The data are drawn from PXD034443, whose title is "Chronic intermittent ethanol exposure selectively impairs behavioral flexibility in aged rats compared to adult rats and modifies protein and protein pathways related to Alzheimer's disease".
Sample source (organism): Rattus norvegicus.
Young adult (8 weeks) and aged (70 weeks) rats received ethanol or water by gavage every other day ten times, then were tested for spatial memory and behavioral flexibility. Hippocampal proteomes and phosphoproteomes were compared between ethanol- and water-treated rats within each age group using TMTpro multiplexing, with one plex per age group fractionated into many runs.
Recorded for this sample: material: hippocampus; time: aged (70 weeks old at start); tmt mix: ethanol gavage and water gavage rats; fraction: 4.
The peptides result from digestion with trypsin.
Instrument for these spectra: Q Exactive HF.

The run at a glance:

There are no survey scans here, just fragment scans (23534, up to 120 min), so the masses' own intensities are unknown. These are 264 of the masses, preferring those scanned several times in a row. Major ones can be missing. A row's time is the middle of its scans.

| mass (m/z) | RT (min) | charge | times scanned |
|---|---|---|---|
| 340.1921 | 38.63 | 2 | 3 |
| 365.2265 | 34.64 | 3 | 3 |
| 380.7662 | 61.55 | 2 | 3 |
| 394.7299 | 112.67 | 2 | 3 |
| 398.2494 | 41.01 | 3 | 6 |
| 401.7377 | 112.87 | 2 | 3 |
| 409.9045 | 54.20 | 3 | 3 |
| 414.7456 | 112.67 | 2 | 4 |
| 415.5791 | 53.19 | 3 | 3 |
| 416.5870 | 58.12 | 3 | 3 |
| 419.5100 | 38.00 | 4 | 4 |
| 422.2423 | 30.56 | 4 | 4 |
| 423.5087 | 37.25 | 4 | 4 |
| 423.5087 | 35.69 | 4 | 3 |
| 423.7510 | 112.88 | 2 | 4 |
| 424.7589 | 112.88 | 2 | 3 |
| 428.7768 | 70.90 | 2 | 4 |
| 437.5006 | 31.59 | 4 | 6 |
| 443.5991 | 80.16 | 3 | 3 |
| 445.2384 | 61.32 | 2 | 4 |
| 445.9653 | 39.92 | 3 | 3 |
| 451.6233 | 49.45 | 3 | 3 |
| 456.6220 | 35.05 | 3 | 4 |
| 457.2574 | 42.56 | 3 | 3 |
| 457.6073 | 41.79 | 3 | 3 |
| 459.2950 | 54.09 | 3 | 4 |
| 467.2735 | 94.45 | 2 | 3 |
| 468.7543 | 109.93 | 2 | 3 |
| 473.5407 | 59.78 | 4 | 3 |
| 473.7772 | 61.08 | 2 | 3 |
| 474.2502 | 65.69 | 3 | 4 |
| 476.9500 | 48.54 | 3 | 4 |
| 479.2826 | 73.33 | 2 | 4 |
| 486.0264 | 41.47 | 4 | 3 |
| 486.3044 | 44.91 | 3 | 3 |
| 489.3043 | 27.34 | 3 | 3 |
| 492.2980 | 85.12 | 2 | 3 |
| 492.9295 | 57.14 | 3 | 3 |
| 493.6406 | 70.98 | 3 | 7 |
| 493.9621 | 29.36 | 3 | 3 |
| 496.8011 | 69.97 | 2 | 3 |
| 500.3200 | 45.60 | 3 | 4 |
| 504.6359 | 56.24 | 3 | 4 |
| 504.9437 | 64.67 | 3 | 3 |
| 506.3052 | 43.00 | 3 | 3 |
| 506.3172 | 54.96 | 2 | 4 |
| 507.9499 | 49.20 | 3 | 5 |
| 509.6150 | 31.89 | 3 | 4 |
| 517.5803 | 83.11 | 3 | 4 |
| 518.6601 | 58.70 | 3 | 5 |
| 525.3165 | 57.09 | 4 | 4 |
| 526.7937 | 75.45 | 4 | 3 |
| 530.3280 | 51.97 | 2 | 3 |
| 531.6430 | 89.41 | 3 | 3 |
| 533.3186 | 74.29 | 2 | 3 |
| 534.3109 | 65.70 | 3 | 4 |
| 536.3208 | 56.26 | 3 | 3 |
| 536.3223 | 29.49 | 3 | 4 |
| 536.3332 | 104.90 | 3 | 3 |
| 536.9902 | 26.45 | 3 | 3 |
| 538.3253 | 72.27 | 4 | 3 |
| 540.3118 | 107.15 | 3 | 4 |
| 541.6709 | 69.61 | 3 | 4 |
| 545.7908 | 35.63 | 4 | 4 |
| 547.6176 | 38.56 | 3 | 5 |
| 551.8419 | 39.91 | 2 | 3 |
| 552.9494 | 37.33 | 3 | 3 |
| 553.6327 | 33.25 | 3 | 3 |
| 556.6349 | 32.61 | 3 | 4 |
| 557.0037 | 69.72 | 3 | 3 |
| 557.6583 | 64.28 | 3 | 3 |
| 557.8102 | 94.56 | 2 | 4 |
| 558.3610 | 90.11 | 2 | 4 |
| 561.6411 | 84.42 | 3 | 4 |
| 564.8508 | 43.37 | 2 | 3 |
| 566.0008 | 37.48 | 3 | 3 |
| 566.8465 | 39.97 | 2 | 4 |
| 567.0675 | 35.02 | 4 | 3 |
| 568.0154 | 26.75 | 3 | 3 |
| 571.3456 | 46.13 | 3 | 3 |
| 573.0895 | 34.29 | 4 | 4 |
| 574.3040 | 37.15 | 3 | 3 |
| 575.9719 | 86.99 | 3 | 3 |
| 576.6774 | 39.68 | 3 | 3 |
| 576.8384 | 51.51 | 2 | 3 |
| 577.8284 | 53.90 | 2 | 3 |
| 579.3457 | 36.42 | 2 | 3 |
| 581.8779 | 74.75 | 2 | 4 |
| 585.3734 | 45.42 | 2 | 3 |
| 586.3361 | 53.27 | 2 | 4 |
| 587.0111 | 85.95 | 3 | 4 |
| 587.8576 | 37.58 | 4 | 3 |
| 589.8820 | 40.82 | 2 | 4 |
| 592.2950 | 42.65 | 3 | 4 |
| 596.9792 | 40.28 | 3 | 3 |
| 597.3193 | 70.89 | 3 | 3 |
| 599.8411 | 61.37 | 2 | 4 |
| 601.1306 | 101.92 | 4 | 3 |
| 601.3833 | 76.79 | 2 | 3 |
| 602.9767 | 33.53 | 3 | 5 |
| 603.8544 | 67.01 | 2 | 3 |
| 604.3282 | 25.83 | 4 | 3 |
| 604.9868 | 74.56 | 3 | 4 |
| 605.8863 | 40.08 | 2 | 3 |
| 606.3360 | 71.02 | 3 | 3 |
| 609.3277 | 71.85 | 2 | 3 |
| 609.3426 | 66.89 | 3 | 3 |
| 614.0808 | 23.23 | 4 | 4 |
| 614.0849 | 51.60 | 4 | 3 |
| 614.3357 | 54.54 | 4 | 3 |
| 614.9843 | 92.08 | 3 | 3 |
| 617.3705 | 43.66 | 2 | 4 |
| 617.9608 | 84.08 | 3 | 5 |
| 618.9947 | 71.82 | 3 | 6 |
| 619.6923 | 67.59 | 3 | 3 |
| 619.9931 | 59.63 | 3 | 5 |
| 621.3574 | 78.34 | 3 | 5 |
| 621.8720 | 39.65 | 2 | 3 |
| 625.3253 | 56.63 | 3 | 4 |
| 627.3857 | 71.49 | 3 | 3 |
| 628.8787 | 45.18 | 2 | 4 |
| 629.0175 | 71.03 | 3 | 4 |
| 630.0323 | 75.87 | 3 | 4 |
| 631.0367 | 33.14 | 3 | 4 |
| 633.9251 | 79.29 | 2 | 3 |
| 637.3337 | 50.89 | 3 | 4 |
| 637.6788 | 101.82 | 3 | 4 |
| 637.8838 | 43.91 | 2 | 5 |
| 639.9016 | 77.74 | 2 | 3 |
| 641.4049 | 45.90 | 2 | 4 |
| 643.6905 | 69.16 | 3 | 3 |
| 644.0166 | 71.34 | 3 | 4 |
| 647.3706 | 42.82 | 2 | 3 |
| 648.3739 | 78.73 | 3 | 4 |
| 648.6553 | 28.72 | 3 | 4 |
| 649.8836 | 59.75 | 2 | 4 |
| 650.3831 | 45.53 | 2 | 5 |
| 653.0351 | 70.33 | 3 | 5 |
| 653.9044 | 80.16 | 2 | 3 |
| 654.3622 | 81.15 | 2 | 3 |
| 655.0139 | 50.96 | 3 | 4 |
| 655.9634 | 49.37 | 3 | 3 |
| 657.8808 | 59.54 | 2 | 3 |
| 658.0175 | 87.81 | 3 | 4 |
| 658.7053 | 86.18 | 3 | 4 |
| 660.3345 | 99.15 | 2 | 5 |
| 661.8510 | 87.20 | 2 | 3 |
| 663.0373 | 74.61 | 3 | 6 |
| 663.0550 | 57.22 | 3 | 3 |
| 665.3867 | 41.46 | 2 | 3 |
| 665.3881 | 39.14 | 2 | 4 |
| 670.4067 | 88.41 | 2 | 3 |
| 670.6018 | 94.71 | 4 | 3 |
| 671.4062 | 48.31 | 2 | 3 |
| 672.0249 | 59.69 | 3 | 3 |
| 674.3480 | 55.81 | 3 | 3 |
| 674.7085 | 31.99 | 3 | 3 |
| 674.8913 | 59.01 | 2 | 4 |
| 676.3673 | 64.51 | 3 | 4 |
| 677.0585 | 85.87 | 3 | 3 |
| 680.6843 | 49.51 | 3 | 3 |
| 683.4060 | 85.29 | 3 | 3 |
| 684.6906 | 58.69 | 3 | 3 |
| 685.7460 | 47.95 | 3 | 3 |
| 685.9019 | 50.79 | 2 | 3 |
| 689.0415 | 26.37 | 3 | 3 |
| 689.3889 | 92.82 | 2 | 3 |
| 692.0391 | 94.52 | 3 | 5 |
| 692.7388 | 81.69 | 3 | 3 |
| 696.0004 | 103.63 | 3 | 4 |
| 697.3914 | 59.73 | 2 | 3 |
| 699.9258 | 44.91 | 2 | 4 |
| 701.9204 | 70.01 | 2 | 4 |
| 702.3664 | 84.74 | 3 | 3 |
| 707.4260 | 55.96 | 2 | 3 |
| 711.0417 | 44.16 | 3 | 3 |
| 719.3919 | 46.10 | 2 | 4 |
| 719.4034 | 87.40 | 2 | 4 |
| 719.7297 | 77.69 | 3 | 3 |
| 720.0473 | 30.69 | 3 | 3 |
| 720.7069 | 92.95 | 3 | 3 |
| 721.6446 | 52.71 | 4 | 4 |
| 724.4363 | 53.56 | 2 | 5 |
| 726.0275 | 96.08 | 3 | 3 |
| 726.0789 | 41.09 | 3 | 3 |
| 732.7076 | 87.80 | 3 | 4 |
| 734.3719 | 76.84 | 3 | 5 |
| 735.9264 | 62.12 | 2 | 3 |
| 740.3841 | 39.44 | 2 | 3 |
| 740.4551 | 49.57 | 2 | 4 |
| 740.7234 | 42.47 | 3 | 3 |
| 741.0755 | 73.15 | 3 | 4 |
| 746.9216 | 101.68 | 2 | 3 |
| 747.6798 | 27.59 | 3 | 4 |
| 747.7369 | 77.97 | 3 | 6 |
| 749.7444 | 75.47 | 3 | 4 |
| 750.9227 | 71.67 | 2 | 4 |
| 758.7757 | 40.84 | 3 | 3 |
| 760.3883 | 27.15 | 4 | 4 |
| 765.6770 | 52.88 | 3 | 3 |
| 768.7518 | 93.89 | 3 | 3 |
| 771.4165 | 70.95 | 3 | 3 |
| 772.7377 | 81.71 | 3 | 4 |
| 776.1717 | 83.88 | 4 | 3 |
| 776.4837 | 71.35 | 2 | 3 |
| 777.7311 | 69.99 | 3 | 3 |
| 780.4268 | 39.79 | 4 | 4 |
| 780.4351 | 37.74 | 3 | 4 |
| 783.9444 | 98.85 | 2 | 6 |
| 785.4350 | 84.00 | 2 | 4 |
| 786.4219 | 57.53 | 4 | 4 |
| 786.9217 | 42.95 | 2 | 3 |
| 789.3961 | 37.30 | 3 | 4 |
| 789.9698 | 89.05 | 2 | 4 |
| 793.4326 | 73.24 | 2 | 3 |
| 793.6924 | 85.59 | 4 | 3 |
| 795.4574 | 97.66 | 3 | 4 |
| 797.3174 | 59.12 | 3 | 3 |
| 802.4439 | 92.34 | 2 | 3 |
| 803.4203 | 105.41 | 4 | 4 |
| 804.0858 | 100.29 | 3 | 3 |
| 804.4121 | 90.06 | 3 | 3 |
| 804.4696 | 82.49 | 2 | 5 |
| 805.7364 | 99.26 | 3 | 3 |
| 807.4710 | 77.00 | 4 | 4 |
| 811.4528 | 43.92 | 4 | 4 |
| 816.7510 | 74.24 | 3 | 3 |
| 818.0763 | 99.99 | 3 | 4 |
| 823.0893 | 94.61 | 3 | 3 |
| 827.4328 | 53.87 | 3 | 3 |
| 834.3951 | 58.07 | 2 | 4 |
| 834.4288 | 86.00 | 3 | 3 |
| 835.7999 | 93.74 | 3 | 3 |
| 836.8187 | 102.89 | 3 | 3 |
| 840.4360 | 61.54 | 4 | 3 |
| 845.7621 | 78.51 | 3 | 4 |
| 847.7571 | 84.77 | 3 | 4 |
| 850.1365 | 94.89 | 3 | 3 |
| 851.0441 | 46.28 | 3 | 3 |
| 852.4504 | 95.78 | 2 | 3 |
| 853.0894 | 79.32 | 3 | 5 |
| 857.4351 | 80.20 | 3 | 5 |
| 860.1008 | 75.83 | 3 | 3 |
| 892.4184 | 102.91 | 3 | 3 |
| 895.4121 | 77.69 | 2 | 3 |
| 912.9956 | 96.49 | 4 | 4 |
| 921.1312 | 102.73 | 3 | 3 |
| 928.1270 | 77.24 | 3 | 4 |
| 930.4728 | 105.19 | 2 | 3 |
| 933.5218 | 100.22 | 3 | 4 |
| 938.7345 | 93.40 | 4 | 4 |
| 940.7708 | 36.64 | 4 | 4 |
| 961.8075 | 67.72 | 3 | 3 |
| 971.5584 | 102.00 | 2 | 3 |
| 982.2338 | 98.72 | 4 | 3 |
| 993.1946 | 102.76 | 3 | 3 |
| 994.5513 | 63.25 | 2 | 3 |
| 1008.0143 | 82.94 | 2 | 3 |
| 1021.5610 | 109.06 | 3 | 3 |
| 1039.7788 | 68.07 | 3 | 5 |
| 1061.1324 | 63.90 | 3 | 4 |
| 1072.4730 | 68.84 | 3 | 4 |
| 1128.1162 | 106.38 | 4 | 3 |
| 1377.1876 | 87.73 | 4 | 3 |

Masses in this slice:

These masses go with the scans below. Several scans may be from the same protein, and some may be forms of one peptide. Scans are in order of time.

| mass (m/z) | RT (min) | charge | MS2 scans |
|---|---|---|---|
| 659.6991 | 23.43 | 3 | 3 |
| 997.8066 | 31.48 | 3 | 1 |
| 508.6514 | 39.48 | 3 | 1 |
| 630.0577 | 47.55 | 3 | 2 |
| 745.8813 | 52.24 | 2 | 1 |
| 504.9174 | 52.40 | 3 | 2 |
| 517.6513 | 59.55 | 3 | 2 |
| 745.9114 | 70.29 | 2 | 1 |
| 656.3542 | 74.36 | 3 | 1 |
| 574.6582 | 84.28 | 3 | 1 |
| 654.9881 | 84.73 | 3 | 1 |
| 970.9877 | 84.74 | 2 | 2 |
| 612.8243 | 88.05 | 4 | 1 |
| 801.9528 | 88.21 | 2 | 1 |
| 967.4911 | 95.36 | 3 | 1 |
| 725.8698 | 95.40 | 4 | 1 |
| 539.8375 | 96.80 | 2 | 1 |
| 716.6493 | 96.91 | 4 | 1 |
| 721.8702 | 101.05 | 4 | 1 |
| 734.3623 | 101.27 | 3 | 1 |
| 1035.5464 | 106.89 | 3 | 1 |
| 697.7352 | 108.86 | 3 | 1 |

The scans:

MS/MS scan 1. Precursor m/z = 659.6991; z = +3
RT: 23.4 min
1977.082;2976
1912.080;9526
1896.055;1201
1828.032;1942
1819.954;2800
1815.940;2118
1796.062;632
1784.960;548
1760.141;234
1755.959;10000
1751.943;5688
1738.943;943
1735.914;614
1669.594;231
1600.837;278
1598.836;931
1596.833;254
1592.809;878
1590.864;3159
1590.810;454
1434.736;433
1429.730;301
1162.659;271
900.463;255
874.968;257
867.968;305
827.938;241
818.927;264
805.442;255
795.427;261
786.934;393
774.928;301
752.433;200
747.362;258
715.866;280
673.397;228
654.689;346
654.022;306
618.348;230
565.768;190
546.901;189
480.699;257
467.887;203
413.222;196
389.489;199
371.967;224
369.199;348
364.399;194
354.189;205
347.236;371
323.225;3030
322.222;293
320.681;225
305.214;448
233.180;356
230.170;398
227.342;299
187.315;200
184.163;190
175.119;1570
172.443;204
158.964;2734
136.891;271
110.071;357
Best match: no reliable match

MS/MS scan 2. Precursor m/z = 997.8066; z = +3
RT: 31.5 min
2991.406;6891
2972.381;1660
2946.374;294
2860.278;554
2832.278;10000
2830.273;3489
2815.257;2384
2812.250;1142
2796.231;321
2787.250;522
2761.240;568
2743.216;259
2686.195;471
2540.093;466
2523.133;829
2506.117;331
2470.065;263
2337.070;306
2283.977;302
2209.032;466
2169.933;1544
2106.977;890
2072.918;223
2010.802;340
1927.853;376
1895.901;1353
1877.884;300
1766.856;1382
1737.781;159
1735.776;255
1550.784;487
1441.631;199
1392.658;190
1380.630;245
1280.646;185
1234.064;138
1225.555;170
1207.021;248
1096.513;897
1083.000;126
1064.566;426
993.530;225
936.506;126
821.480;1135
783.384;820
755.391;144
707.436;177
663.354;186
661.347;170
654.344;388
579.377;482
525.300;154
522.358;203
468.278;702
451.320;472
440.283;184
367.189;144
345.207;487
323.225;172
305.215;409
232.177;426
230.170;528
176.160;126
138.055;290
Best match: (tmtpro)-YGEETPDESENRSEAGDNQGAK(tmtpro) [near certain, 99%]
Fragment assignments:
451.320  y1
522.358  y2
579.377  y3
707.436  y4
821.480  y5
936.506  y6
993.530  y7
1064.566  y8
1280.646  y10
1550.784  y12
1766.856  y14
1895.901  y15
2209.032  y18
1234.064  y20(2+)
468.278  b1
525.300  b2
654.344  b3
783.384  b4
1096.513  b7
1225.555  b8
1441.631  b10
1927.853  b14
1207.021  b19(2+)
2470.065  b20
1877.884  y15-18
2506.117  y21-18
440.283  a1
755.391  a4
2991.406  prec
305.215  intact tag

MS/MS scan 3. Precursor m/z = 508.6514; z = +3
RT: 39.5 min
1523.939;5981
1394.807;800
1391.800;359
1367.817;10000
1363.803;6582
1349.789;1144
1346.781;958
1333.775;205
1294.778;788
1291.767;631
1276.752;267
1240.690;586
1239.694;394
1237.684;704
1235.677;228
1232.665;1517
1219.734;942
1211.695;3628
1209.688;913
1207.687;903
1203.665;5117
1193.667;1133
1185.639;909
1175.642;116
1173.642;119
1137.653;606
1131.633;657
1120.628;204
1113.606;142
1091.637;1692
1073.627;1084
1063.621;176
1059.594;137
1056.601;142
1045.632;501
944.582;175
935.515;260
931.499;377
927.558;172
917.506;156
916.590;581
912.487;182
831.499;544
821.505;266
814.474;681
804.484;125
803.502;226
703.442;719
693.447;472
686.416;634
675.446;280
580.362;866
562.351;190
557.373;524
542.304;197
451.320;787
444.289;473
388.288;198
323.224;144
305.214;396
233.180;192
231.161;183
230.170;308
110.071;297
Best match: (tmtpro)-RLEQLEK(tmtpro) [very likely, 90%]
Fragment assignments:
451.320  y1
580.362  y2
693.447  y3
821.505  y4
1063.621  y6
231.161  b1(2+)
703.442  b3
831.499  b4
944.582  b5
1073.627  b6
562.351  y2-18
803.502  y4-18
804.484  y4-17
557.373  b2-17
686.416  b3-17
814.474  b4-17
927.558  b5-17
1056.601  b6-17
675.446  a3
916.590  a5
1045.632  a6
1523.939  prec
305.214  intact tag

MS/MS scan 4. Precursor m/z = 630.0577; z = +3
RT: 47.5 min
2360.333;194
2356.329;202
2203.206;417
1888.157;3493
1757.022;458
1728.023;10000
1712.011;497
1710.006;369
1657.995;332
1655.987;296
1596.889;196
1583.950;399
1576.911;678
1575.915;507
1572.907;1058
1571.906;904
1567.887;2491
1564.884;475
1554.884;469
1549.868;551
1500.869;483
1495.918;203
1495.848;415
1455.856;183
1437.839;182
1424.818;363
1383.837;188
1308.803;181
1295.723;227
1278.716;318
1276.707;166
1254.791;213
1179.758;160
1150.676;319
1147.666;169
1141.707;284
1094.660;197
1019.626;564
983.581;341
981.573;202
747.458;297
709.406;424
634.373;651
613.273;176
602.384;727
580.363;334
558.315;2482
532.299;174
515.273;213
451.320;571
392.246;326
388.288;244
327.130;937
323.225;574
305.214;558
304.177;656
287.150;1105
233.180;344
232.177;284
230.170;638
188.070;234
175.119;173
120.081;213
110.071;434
Best match: (tmtpro)-SLEIK(tmtpro)EEK(tmtpro) [very likely, 90%]
Fragment assignments:
451.320  y1
580.363  y2
709.406  y3
1141.707  y4
1254.791  y5
1383.837  y6
392.246  b1
634.373  b3
747.458  b4
1179.758  b5
1308.803  b6
1437.839  b7
1888.157  prec
305.214  intact tag

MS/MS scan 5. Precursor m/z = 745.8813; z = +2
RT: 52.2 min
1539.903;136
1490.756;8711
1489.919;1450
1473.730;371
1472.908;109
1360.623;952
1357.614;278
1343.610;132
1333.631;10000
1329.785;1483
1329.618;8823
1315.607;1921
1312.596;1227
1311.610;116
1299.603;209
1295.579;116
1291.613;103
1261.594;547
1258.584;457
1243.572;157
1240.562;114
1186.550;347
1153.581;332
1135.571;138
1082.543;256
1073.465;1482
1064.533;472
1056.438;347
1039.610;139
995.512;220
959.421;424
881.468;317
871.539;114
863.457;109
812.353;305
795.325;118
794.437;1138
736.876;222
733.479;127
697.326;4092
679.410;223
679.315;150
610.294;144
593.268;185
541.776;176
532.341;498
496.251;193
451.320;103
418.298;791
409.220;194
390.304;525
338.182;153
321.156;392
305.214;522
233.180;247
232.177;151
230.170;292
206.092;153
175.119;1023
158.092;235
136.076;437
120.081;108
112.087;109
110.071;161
Best match: (tmtpro)-INFDSNSAYR [near certain, 99%]
Fragment assignments:
175.119  y1
338.182  y2
409.220  y3
496.251  y4
610.294  y5
697.326  y6
812.353  y7
959.421  y8
1073.465  y9
418.298  b1
532.341  b2
679.410  b3
794.437  b4
881.468  b5
995.512  b6
1082.543  b7
1153.581  b8
158.092  y1-17
321.156  y2-17
593.268  y5-17
679.315  y6-18
795.325  y7-17
1056.438  y9-17
863.457  b5-18
1064.533  b7-18
1135.571  b8-18
390.304  a1
736.876  prec-18(2+)
1490.756  prec
112.087  R-17 immonium
120.081  F immonium
136.076  Y immonium
305.214  intact tag

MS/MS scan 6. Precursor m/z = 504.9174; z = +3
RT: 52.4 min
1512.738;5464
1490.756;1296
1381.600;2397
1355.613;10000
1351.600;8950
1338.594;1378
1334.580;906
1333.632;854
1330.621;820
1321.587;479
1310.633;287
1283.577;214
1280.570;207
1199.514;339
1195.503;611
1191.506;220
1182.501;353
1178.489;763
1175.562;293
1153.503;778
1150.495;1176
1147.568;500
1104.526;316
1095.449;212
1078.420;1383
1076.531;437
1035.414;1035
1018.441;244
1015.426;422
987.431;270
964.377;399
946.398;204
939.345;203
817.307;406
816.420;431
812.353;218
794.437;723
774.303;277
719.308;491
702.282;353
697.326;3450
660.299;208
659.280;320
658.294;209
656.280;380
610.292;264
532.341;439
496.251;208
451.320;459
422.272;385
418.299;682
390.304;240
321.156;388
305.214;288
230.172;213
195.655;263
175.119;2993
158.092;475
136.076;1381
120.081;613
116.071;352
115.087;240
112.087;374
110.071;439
Against scan 5, the neutral mass is about 21.98 Da heavier. The peaks in common include that scan's b1, b2, y1, y4, y5 and y6. Shifted by that mass: scan 5's b4 to 816.420, b7 to 1104.526, b8 to 1175.562, y9 to 1095.449.
Best match: (tmtpro)-INFDSNSAYR with a sodium ion in place of a proton (+21.982 Da); the site is not settled [very likely, 90%]
Fragment assignments:
175.119  y1
496.251  y4
610.292  y5
697.326  y6
1095.449  y9
418.299  b1
532.341  b2
816.420  b4
1104.526  b7
1175.562  b8
158.092  y1-17
321.156  y2-17
817.307  y7-17
964.377  y8-17
1078.420  y9-17
390.304  a1
1076.531  a7
1147.568  a8
1512.738  prec
112.087  R-17 immonium
120.081  F immonium
136.076  Y immonium
305.214  intact tag

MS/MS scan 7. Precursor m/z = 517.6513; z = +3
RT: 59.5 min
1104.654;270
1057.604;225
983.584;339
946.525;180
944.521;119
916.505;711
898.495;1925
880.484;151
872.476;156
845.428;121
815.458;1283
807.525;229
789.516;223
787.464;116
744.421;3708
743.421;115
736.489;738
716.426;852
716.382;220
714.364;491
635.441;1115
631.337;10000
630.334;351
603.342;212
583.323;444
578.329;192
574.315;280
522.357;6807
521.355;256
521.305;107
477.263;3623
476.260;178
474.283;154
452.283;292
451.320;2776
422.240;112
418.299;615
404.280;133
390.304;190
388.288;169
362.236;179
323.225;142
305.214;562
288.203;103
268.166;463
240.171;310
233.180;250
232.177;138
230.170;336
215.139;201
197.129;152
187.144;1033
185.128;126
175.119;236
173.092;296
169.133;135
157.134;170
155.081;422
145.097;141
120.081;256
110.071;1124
Best match: (tmtpro)-GDPGLATIAK(tmtpro) [near certain, 99%]
Fragment assignments:
451.320  y1
522.357  y2
635.441  y3
736.489  y4
807.525  y5
362.236  b1
477.263  b2
574.315  b3
631.337  b4
744.421  b5
815.458  b6
916.505  b7
789.516  y5-18
898.495  b7-18
603.342  a4
716.426  a5
787.464  a6
145.097  AT-28 internal
155.081  PG internal
157.134  LA-28 internal
173.092  AT internal
185.128  LA internal
187.144  TI-28 internal
197.129  TI-18 internal
215.139  TI internal
268.166  PGL internal
305.214  intact tag

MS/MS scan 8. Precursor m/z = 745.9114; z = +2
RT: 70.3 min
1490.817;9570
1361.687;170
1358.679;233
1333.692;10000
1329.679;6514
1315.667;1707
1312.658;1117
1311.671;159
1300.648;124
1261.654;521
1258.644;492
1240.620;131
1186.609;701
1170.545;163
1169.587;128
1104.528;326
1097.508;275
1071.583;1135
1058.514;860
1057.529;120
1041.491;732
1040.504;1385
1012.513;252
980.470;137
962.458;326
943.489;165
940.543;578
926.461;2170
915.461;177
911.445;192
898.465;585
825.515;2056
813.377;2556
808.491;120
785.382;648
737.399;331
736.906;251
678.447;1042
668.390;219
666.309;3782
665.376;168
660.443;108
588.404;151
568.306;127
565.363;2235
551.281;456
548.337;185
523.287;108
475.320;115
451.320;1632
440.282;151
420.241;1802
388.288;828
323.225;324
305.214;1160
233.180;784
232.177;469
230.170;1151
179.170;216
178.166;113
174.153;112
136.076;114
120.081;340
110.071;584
Best match: (tmtpro)-DMDFLNK(tmtpro) [near certain, 99%]
Fragment assignments:
451.320  y1
565.363  y2
678.447  y3
825.515  y4
940.543  y5
1071.583  y6
420.241  b1
551.281  b2
666.309  b3
813.377  b4
926.461  b5
1040.504  b6
548.337  y2-17
808.491  y4-17
523.287  a2
785.382  a4
898.465  a5
1012.513  a6
736.906  prec-18(2+)
737.399  prec-17(2+)
1490.817  prec
120.081  F immonium
305.214  intact tag

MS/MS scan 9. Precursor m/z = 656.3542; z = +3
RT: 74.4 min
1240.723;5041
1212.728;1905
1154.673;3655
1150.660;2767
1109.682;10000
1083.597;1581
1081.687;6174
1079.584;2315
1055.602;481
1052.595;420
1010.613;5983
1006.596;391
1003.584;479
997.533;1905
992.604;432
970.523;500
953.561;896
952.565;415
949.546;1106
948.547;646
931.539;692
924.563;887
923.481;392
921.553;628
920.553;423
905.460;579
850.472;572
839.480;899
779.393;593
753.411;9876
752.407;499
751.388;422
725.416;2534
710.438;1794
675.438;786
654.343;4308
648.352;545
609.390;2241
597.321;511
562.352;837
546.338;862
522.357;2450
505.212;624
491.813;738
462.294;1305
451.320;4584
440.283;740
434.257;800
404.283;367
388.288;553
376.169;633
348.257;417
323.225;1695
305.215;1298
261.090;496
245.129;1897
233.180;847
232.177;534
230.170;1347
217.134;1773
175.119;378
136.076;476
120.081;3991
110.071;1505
Best match: (tmtpro)-EYGVPFMETSAK(tmtpro) [near certain, 99%]
Fragment assignments:
451.320  y1
522.357  y2
609.390  y3
710.438  y4
839.480  y5
970.523  y6
434.257  b1
597.321  b2
654.343  b3
753.411  b4
850.472  b5
997.533  b6
648.352  y9-18(2+)
725.416  a4
376.169  PFM internal
505.212  PFME internal
120.081  F immonium
136.076  Y immonium
305.215  intact tag

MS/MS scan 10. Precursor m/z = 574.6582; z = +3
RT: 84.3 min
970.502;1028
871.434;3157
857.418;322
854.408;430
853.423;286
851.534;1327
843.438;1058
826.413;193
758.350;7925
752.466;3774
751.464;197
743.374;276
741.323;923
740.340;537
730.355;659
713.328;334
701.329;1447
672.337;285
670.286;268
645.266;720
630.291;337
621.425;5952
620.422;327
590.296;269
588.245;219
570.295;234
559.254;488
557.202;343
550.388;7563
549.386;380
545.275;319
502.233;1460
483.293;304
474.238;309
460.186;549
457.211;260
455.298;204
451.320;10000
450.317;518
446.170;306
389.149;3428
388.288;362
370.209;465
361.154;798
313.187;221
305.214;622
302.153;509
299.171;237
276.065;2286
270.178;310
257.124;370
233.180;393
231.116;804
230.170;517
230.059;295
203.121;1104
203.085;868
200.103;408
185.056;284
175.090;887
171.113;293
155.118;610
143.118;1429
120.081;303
Best match: C(cam)DIIAQGIVMAVK(tmtpro) [near certain, 99%]
Fragment assignments:
451.320  y1
550.388  y2
621.425  y3
752.466  y4
851.534  y5
276.065  b2
389.149  b3
502.233  b4
701.329  b6
758.350  b7
871.434  b8
970.502  b9
740.340  b7-18
741.323  b7-17
853.423  b8-18
854.408  b8-17
361.154  a3
474.238  a4
730.355  a7
843.438  a8
143.118  GI-28 internal
171.113  GI internal
175.090  MA-28 internal
200.103  AQ internal
203.085  MA internal
203.121  VM-28 internal
231.116  VM internal
257.124  AQG internal
299.171  QGI internal
302.153  VMA internal
313.187  IAQ internal
370.209  IAQG internal
305.214  intact tag

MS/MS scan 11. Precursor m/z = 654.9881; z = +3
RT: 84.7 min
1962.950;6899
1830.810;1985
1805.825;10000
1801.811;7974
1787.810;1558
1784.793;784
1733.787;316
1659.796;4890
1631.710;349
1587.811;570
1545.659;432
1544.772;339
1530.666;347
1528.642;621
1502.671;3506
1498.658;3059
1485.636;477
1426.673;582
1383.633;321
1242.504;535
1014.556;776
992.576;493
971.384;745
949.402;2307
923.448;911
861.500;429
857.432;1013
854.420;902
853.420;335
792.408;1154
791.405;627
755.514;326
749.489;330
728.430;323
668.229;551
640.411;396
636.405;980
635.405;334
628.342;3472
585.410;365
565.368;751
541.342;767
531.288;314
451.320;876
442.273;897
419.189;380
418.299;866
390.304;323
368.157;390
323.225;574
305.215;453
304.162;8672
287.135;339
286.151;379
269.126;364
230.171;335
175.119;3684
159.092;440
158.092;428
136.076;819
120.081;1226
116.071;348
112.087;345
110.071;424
Best match: (tmtpro)-IFALQDWSQEDER with a sodium ion in place of a proton (+21.982 Da); the site is not settled [very likely, 90%]
Fragment assignments:
175.119  y1
304.162  y2
419.189  y3
949.402  y7
1545.659  y12
418.299  b1
565.368  b2
636.405  b3
749.489  b4
1014.556  b6
1544.772  b10
1659.796  b11
158.092  y1-17
286.151  y2-18
287.135  y2-17
1528.642  y12-17
390.304  a1
1962.950  prec
112.087  R-17 immonium
120.081  F immonium
159.092  W immonium
305.215  intact tag

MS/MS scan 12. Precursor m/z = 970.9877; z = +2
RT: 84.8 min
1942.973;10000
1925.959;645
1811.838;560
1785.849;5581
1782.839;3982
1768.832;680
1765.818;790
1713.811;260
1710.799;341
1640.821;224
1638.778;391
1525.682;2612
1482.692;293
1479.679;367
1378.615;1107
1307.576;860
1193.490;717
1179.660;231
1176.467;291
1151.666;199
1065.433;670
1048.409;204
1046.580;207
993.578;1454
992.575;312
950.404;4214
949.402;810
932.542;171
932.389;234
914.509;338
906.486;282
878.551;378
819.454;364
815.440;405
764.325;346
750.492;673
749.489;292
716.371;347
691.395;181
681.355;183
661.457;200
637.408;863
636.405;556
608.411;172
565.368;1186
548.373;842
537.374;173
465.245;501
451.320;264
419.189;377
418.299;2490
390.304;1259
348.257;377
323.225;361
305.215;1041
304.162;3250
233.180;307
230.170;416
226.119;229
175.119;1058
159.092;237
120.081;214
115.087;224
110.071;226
Relative to scan 11, this peptide measures about 21.98 Da lighter. Recurring here: that scan's b1, b2, b3, b4, y1, y2, y3 and y7. Moved by the same mass: scan 11's b6 to 992.575.
Best match: (tmtpro)-IFALQDWSQEDER [near certain, 99%]
Fragment assignments:
175.119  y1
304.162  y2
419.189  y3
949.402  y7
418.299  b1
565.368  b2
636.405  b3
749.489  b4
992.575  b6
390.304  a1
537.374  a2
608.411  a3
120.081  F immonium
159.092  W immonium
305.215  intact tag

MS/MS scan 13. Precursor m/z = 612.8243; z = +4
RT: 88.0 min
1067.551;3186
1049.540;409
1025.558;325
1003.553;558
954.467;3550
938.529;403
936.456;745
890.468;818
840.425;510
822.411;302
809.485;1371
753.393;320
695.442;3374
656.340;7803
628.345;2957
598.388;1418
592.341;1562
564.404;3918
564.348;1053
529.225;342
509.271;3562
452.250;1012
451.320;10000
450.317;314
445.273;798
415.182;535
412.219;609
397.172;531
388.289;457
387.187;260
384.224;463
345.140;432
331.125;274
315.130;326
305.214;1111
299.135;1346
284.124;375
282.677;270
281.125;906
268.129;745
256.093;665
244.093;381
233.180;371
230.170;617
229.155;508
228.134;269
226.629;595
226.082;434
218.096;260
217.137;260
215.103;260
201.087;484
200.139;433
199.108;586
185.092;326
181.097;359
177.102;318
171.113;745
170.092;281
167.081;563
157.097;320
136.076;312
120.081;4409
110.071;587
Best match: (tmtpro)-M(ox)GFPSNIVDSAAENMIK(tmtpro) [near certain, 99%]
Fragment assignments:
451.320  y1
564.404  y2
695.442  y3
809.485  y4
938.529  y5
452.250  b1
509.271  b2
656.340  b3
753.393  b4
840.425  b5
954.467  b6
1067.551  b7
445.273  b2-64
592.341  b3-64
822.411  b5-18
890.468  b6-64
936.456  b6-18
1003.553  b7-64
1049.540  b7-18
628.345  a3
157.097  PS-28 internal
167.081  PS-18 internal
185.092  PS internal
200.139  NI-28 internal
201.087  AE internal
215.103  VD internal
226.082  EN-18 internal
228.134  NI internal
244.093  EN internal
281.125  PSN-18 internal
299.135  PSN internal
315.130  AEN internal
345.140  DSAA internal
412.219  PSNI internal
120.081  F immonium
305.214  intact tag

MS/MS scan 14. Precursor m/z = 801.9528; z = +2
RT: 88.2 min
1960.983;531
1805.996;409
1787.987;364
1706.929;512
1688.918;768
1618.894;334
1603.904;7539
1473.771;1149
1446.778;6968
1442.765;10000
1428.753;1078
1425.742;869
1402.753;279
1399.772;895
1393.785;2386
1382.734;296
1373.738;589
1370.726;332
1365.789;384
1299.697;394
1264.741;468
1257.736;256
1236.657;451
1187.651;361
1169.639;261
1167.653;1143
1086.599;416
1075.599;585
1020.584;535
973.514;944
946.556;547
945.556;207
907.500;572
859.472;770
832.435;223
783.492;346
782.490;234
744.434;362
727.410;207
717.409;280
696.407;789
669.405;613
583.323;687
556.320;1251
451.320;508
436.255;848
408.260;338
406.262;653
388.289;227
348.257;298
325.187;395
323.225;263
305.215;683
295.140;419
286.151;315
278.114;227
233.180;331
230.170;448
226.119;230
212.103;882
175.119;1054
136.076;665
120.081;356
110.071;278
Best match: (tmtpro)-MFLYNLTLQR [near certain, 99%]
Fragment assignments:
175.119  y1
744.434  y6
907.500  y7
1020.584  y8
1167.653  y9
436.255  b1
583.323  b2
696.407  b3
859.472  b4
973.514  b5
1086.599  b6
1187.651  b7
286.151  y2-17
727.410  y6-17
1169.639  b7-18
408.260  a1
120.081  F immonium
136.076  Y immonium
305.215  intact tag

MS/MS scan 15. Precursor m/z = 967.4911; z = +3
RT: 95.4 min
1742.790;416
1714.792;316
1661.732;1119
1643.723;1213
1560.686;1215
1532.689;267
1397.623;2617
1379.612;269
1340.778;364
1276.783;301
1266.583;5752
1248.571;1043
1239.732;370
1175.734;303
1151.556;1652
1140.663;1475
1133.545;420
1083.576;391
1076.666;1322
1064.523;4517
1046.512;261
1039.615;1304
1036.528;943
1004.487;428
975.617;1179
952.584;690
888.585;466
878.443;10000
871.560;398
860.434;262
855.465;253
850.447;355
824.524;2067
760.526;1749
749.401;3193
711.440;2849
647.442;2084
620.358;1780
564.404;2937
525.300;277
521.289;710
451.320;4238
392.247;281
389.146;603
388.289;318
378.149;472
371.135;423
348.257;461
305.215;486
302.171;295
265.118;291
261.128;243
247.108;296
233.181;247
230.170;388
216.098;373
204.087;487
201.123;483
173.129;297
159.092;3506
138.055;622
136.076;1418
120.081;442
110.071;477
Best match: (tmtpro)-SEVEEWSDMYTVTSQLM(ox)LK(tmtpro) [near certain, 99%]
Fragment assignments:
451.320  y1
564.404  y2
711.440  y3
824.524  y4
952.584  y5
1039.615  y6
1140.663  y7
1239.732  y8
1340.778  y9
392.247  b1
521.289  b2
620.358  b3
749.401  b4
878.443  b5
1064.523  b6
1151.556  b7
1266.583  b8
1397.623  b9
1560.686  b10
1661.732  b11
647.442  y3-64
760.526  y4-64
888.585  y5-64
975.617  y6-64
1076.666  y7-64
1175.734  y8-64
1276.783  y9-64
860.434  b5-18
1046.512  b6-18
1133.545  b7-18
1248.571  b8-18
1379.612  b9-18
1643.723  b11-18
1742.790  b12-18
850.447  a5
1036.528  a6
1532.689  a10
173.129  TV-28 internal
201.123  TV internal
216.098  SQ internal
247.108  YT-18 internal
261.128  LM(ox) internal
265.118  YT internal
302.171  TVT internal
371.135  WSD-18 internal
389.146  WSD internal
136.076  Y immonium
159.092  W immonium
305.215  intact tag

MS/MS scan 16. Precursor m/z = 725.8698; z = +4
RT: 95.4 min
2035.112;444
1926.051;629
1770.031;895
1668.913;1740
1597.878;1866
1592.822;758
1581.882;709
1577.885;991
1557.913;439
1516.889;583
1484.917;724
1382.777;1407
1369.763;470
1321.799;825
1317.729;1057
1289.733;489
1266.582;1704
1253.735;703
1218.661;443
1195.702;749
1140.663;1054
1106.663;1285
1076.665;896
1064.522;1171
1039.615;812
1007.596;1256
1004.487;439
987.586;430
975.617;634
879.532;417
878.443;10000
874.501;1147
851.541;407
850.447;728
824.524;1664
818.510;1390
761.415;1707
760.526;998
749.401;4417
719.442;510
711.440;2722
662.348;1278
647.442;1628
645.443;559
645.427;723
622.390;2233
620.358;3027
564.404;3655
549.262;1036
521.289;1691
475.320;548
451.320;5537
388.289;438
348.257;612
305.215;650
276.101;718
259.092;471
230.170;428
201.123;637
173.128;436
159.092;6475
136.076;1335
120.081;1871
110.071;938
The same neutral mass as scan 15, in a different charge state and at about the same time. The peaks in common include scan 15's b6, b8, y1, y2, y3, y4, y6 and y7.
Best match: (tmtpro)-SEVEEWSDMYTVTSQLM(ox)LK(tmtpro) [near certain, 99%]
Fragment assignments:
451.320  y1
564.404  y2
711.440  y3
824.524  y4
1039.615  y6
1140.663  y7
521.289  b2
620.358  b3
749.401  b4
878.443  b5
1064.522  b6
1266.582  b8
647.442  y3-64
760.526  y4-64
975.617  y6-64
1076.665  y7-64
850.447  a5
173.128  TV-28 internal
201.123  TV internal
259.092  EE internal
136.076  Y immonium
159.092  W immonium
305.215  intact tag

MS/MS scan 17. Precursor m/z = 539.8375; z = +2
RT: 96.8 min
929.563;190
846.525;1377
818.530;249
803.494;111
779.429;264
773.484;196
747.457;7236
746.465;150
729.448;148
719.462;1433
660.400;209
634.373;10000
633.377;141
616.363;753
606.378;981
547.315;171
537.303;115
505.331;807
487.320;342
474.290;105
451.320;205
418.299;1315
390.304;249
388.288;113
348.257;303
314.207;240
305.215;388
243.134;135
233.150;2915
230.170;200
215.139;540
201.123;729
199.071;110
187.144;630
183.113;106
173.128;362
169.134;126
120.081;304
Best match: (tmtpro)-LSEIVTL [near certain, 98%]
Fragment assignments:
233.150  y2
418.299  b1
505.331  b2
634.373  b3
747.457  b4
846.525  b5
215.139  y2-18
314.207  y3-18
487.320  b2-18
616.363  b3-18
729.448  b4-18
929.563  b6-18
390.304  a1
606.378  a3
719.462  a4
818.530  a5
173.128  VT-28 internal
183.113  VT-18 internal
201.123  VT internal
243.134  EI internal
305.215  intact tag

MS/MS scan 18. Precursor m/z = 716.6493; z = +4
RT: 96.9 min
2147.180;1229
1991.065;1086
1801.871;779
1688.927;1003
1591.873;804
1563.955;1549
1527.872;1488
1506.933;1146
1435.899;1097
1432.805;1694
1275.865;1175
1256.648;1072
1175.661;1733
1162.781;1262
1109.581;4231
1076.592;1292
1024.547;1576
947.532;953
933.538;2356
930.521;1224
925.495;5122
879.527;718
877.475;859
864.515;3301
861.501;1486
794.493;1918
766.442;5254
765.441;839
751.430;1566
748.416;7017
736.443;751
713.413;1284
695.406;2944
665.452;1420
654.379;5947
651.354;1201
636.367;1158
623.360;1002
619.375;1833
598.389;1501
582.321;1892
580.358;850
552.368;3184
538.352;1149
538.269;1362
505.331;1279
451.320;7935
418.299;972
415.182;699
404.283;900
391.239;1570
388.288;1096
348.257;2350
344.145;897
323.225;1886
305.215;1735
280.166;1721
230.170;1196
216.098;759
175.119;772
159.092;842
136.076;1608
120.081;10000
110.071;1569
Best match: (tmtpro)-SINELSQVPPPVM(ox)LLPDDFK(tmtpro) [likely, 75%] or (tmtpro)-SINELSQVPP(ox)PVMLLPDDFK(tmtpro) [long shot, 10%] or (tmtpro)-SINELSQVPPP(ox)VMLLPDDFK(tmtpro) [long shot, 10%]
Positional isomers that this scan does not fully resolve.
Fragment assignments (best match):
451.320  y1
598.389  y2
713.413  y3
925.495  y5
1591.873  y11
1688.927  y12
505.331  b2
619.375  b3
748.416  b4
861.501  b5
1076.592  b7
1175.661  b8
695.406  y3-18
1527.872  y11-64
930.521  b6-18
538.269  PPPVM(ox) internal
651.354  PPPVM(ox)L internal
120.081  F immonium
305.215  intact tag

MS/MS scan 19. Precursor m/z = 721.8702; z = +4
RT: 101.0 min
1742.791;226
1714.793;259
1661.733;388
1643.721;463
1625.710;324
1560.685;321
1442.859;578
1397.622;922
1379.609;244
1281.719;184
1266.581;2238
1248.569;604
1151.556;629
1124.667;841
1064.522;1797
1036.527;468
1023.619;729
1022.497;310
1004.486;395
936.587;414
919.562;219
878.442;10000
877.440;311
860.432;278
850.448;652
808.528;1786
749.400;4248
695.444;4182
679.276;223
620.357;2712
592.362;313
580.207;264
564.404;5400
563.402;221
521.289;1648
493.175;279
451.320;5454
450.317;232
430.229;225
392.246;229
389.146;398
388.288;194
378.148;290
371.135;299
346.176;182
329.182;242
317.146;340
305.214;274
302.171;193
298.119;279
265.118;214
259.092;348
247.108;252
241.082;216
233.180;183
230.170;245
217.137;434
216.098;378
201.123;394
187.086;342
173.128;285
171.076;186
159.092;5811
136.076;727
Compared with scan 16, this peptide measures about 16.00 Da lighter. Shared peaks include scan 16's b2, b3, b4, b5, b6, b8, y1 and y2. Shifted by that mass: that scan's y3 to 695.444, y4 to 808.528, y6 to 1023.619, y7 to 1124.667.
Best match: (tmtpro)-SEVEEWSDMYTVTSQLMLK(tmtpro) [near certain, 99%]
Fragment assignments:
451.320  y1
564.404  y2
695.444  y3
808.528  y4
936.587  y5
1023.619  y6
1124.667  y7
392.246  b1
521.289  b2
620.357  b3
749.400  b4
878.442  b5
1064.522  b6
1151.556  b7
1266.581  b8
1397.622  b9
1560.685  b10
1661.733  b11
919.562  y5-17
860.432  b5-18
1248.569  b8-18
1379.609  b9-18
1643.721  b11-18
1742.791  b12-18
592.362  a3
850.448  a5
1036.527  a6
173.128  TV-28 internal
201.123  TV internal
216.098  SQ internal
241.082  EE-18 internal
247.108  YT-18 internal
259.092  EE internal
265.118  YT internal
302.171  TVT internal
317.146  TSQ internal
329.182  SQL internal
371.135  WSD-18 internal
389.146  WSD internal
430.229  TSQL internal
136.076  Y immonium
159.092  W immonium
305.214  intact tag

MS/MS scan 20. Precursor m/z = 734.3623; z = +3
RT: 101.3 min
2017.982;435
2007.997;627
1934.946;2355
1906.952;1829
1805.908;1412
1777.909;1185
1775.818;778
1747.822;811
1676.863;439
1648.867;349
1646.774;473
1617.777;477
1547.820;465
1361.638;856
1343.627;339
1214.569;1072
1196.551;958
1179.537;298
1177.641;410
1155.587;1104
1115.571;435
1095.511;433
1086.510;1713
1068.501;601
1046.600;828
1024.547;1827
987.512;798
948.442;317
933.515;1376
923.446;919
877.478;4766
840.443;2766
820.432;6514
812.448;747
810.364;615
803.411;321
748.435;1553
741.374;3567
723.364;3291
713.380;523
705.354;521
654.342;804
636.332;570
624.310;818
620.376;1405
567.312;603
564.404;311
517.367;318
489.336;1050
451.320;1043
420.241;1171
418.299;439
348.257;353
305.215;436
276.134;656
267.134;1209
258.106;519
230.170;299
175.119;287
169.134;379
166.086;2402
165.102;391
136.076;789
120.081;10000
Best match: (tmtpro)-DFSSVFQYLREEETF [near certain, 99%]
Fragment assignments:
166.086  y1
267.134  y2
810.364  y6
923.446  y7
1086.510  y8
1214.569  y9
1361.638  y10
420.241  b1
567.312  b2
654.342  b3
741.374  b4
840.443  b5
987.512  b6
1115.571  b7
1547.820  b10
1676.863  b11
1805.908  b12
1934.946  b13
1068.501  y8-18
1196.551  y9-18
1343.627  y10-18
636.332  b3-18
723.364  b4-18
2017.982  b14-18
713.380  a4
812.448  a5
1648.867  a11
1777.909  a12
1906.952  a13
276.134  FQ internal
120.081  F immonium
136.076  Y immonium
305.215  intact tag

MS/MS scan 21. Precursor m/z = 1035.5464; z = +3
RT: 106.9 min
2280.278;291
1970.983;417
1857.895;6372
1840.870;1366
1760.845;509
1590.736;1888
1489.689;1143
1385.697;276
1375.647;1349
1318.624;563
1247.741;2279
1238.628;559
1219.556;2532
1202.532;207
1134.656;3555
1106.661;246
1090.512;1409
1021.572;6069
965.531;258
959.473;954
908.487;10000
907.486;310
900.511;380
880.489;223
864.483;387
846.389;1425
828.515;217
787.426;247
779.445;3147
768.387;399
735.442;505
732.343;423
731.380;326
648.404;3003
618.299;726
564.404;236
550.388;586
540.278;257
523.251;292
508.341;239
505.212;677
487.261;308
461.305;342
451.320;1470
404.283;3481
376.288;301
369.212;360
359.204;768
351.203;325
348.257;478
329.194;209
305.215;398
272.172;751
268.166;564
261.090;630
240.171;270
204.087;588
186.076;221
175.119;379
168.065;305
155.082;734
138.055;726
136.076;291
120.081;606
Best match: (tmtpro)-VPFMELIIPGITNGVEMLNNMQSPR [near certain, 99%]
Fragment assignments:
175.119  y1
272.172  y2
359.204  y3
487.261  y4
618.299  y5
732.343  y6
846.389  y7
959.473  y8
1090.512  y9
1219.556  y10
1318.624  y11
1375.647  y12
1489.689  y13
1590.736  y14
1760.845  y16
1857.895  y17
1970.983  y18
404.283  b1
648.404  b3
779.445  b4
908.487  b5
1021.572  b6
1134.656  b7
1247.741  b8
1202.532  y10-17
1840.870  y17-17
376.288  a1
880.489  a5
1106.661  a7
155.082  PG internal
261.090  ME internal
268.166  IPG internal
369.212  PGIT internal
505.212  PFME internal
540.278  PGITNG internal
731.380  PFMELI internal
120.081  F immonium
305.215  intact tag

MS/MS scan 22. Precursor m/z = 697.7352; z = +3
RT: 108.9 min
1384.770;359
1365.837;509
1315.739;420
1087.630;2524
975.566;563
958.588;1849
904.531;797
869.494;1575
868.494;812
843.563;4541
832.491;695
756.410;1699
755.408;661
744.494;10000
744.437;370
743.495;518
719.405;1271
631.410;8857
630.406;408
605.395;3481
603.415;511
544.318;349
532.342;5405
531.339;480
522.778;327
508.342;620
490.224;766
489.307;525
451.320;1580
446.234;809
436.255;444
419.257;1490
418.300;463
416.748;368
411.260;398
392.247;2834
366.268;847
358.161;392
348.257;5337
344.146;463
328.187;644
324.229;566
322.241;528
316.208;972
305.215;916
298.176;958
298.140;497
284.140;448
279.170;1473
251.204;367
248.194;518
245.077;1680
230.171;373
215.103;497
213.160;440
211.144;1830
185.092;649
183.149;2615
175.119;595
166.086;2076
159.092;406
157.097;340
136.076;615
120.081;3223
Best match: (tmtpro)-NLVLVDELDSLSPILF [near certain, 99%]
Fragment assignments:
166.086  y1
279.170  y2
489.307  y4
419.257  b1
532.342  b2
631.410  b3
744.494  b4
843.563  b5
958.588  b6
1087.630  b7
1315.739  b9
1384.770  b10-18
603.415  a3
157.097  SP-28 internal
183.149  PI-28 internal
185.092  SP internal
211.144  PI internal
213.160  LV internal
215.103  VD internal
245.077  DE internal
298.176  LSP internal
324.229  PIL internal
328.187  LVD internal
344.146  VDE internal
358.161  DEL internal
411.260  LSPI internal
120.081  F immonium
305.215  intact tag

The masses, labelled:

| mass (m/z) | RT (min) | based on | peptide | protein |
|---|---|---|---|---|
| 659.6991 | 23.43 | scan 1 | unknown | - |
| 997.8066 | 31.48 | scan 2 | (tmtpro)-YGEETPDESENRSEAGDNQGAK(tmtpro) | Sparcl1 |
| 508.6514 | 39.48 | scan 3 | (tmtpro)-RLEQLEK(tmtpro) | Ccdc88a |
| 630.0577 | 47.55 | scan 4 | (tmtpro)-SLEIK(tmtpro)EEK(tmtpro) | Ccdc88a |
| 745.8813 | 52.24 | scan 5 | (tmtpro)-INFDSNSAYR | Sucla2 |
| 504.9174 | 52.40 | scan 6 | (tmtpro)-INFDSNSAYR, carrying a sodium ion in place of a proton (+21.982 Da) at an undetermined site | Sucla2 |
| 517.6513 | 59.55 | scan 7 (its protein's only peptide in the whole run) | (tmtpro)-GDPGLATIAK(tmtpro) | Gabra1 (rests on one peptide) |
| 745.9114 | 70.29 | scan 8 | (tmtpro)-DMDFLNK(tmtpro) | Pip4k2c |
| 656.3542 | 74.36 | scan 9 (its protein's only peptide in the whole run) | (tmtpro)-EYGVPFMETSAK(tmtpro) | Rab37 (rests on one peptide) |
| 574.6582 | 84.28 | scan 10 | C(cam)DIIAQGIVMAVK(tmtpro) | Sucla2 |
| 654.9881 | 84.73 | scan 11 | (tmtpro)-IFALQDWSQEDER and a sodium ion in place of a proton (+21.982 Da), position not fixed by the fragments | Sucla2 |
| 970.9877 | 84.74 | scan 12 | (tmtpro)-IFALQDWSQEDER | Sucla2 |
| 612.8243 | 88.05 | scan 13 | (tmtpro)-M(ox)GFPSNIVDSAAENMIK(tmtpro) | Sucla2 |
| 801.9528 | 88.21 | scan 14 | (tmtpro)-MFLYNLTLQR | Sf3b3 |
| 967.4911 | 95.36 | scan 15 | (tmtpro)-SEVEEWSDMYTVTSQLM(ox)LK(tmtpro) | Cadm1 |
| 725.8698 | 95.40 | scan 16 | (tmtpro)-SEVEEWSDMYTVTSQLM(ox)LK(tmtpro) | Cadm1 |
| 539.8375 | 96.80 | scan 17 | (tmtpro)-LSEIVTL | Sucla2 |
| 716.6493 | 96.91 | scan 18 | (tmtpro)-SINELSQVPPPVM(ox)LLPDDFK(tmtpro) (site uncertain) | Pip4k2c |
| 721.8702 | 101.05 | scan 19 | (tmtpro)-SEVEEWSDMYTVTSQLMLK(tmtpro) | Cadm1 |
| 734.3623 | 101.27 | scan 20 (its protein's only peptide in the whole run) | (tmtpro)-DFSSVFQYLREEETF | Hibadh (rests on one peptide) |
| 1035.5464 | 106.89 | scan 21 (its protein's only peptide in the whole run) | (tmtpro)-VPFMELIIPGITNGVEMLNNMQSPR | Sult1d1 (rests on one peptide) |
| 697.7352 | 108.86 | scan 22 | (tmtpro)-NLVLVDELDSLSPILF | Sf3b3 |

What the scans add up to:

- Scans 3 and 4: 2 peptides of Coiled coil domain containing 88A (Ccdc88a, A0ABK0LW68). These scans cover residues 809-815 and 968-975 of its 2016 residues.
- Scans 5, 6, 10, 11, 12, 13 and 17: 5 peptides of Succinate--CoA ligase [ADP-forming] subunit beta, mitochondrial (Sucla2, F1LM47). These scans cover residues 211-227, 260-269, 273-285, 369-381 and 428-434 of its 448 residues.
- Scans 8 and 18: 2 peptides of Phosphatidylinositol 5-phosphate 4-kinase type-2 gamma (Pip4k2c, O88370). These scans cover residues 58-77 and 242-248 of its 420 residues.
- Scans 14 and 22: 2 peptides of Splicing factor 3B subunit 3 (Sf3b3, E9PT66). These scans cover residues 1-10 and 394-409 of its 1217 residues.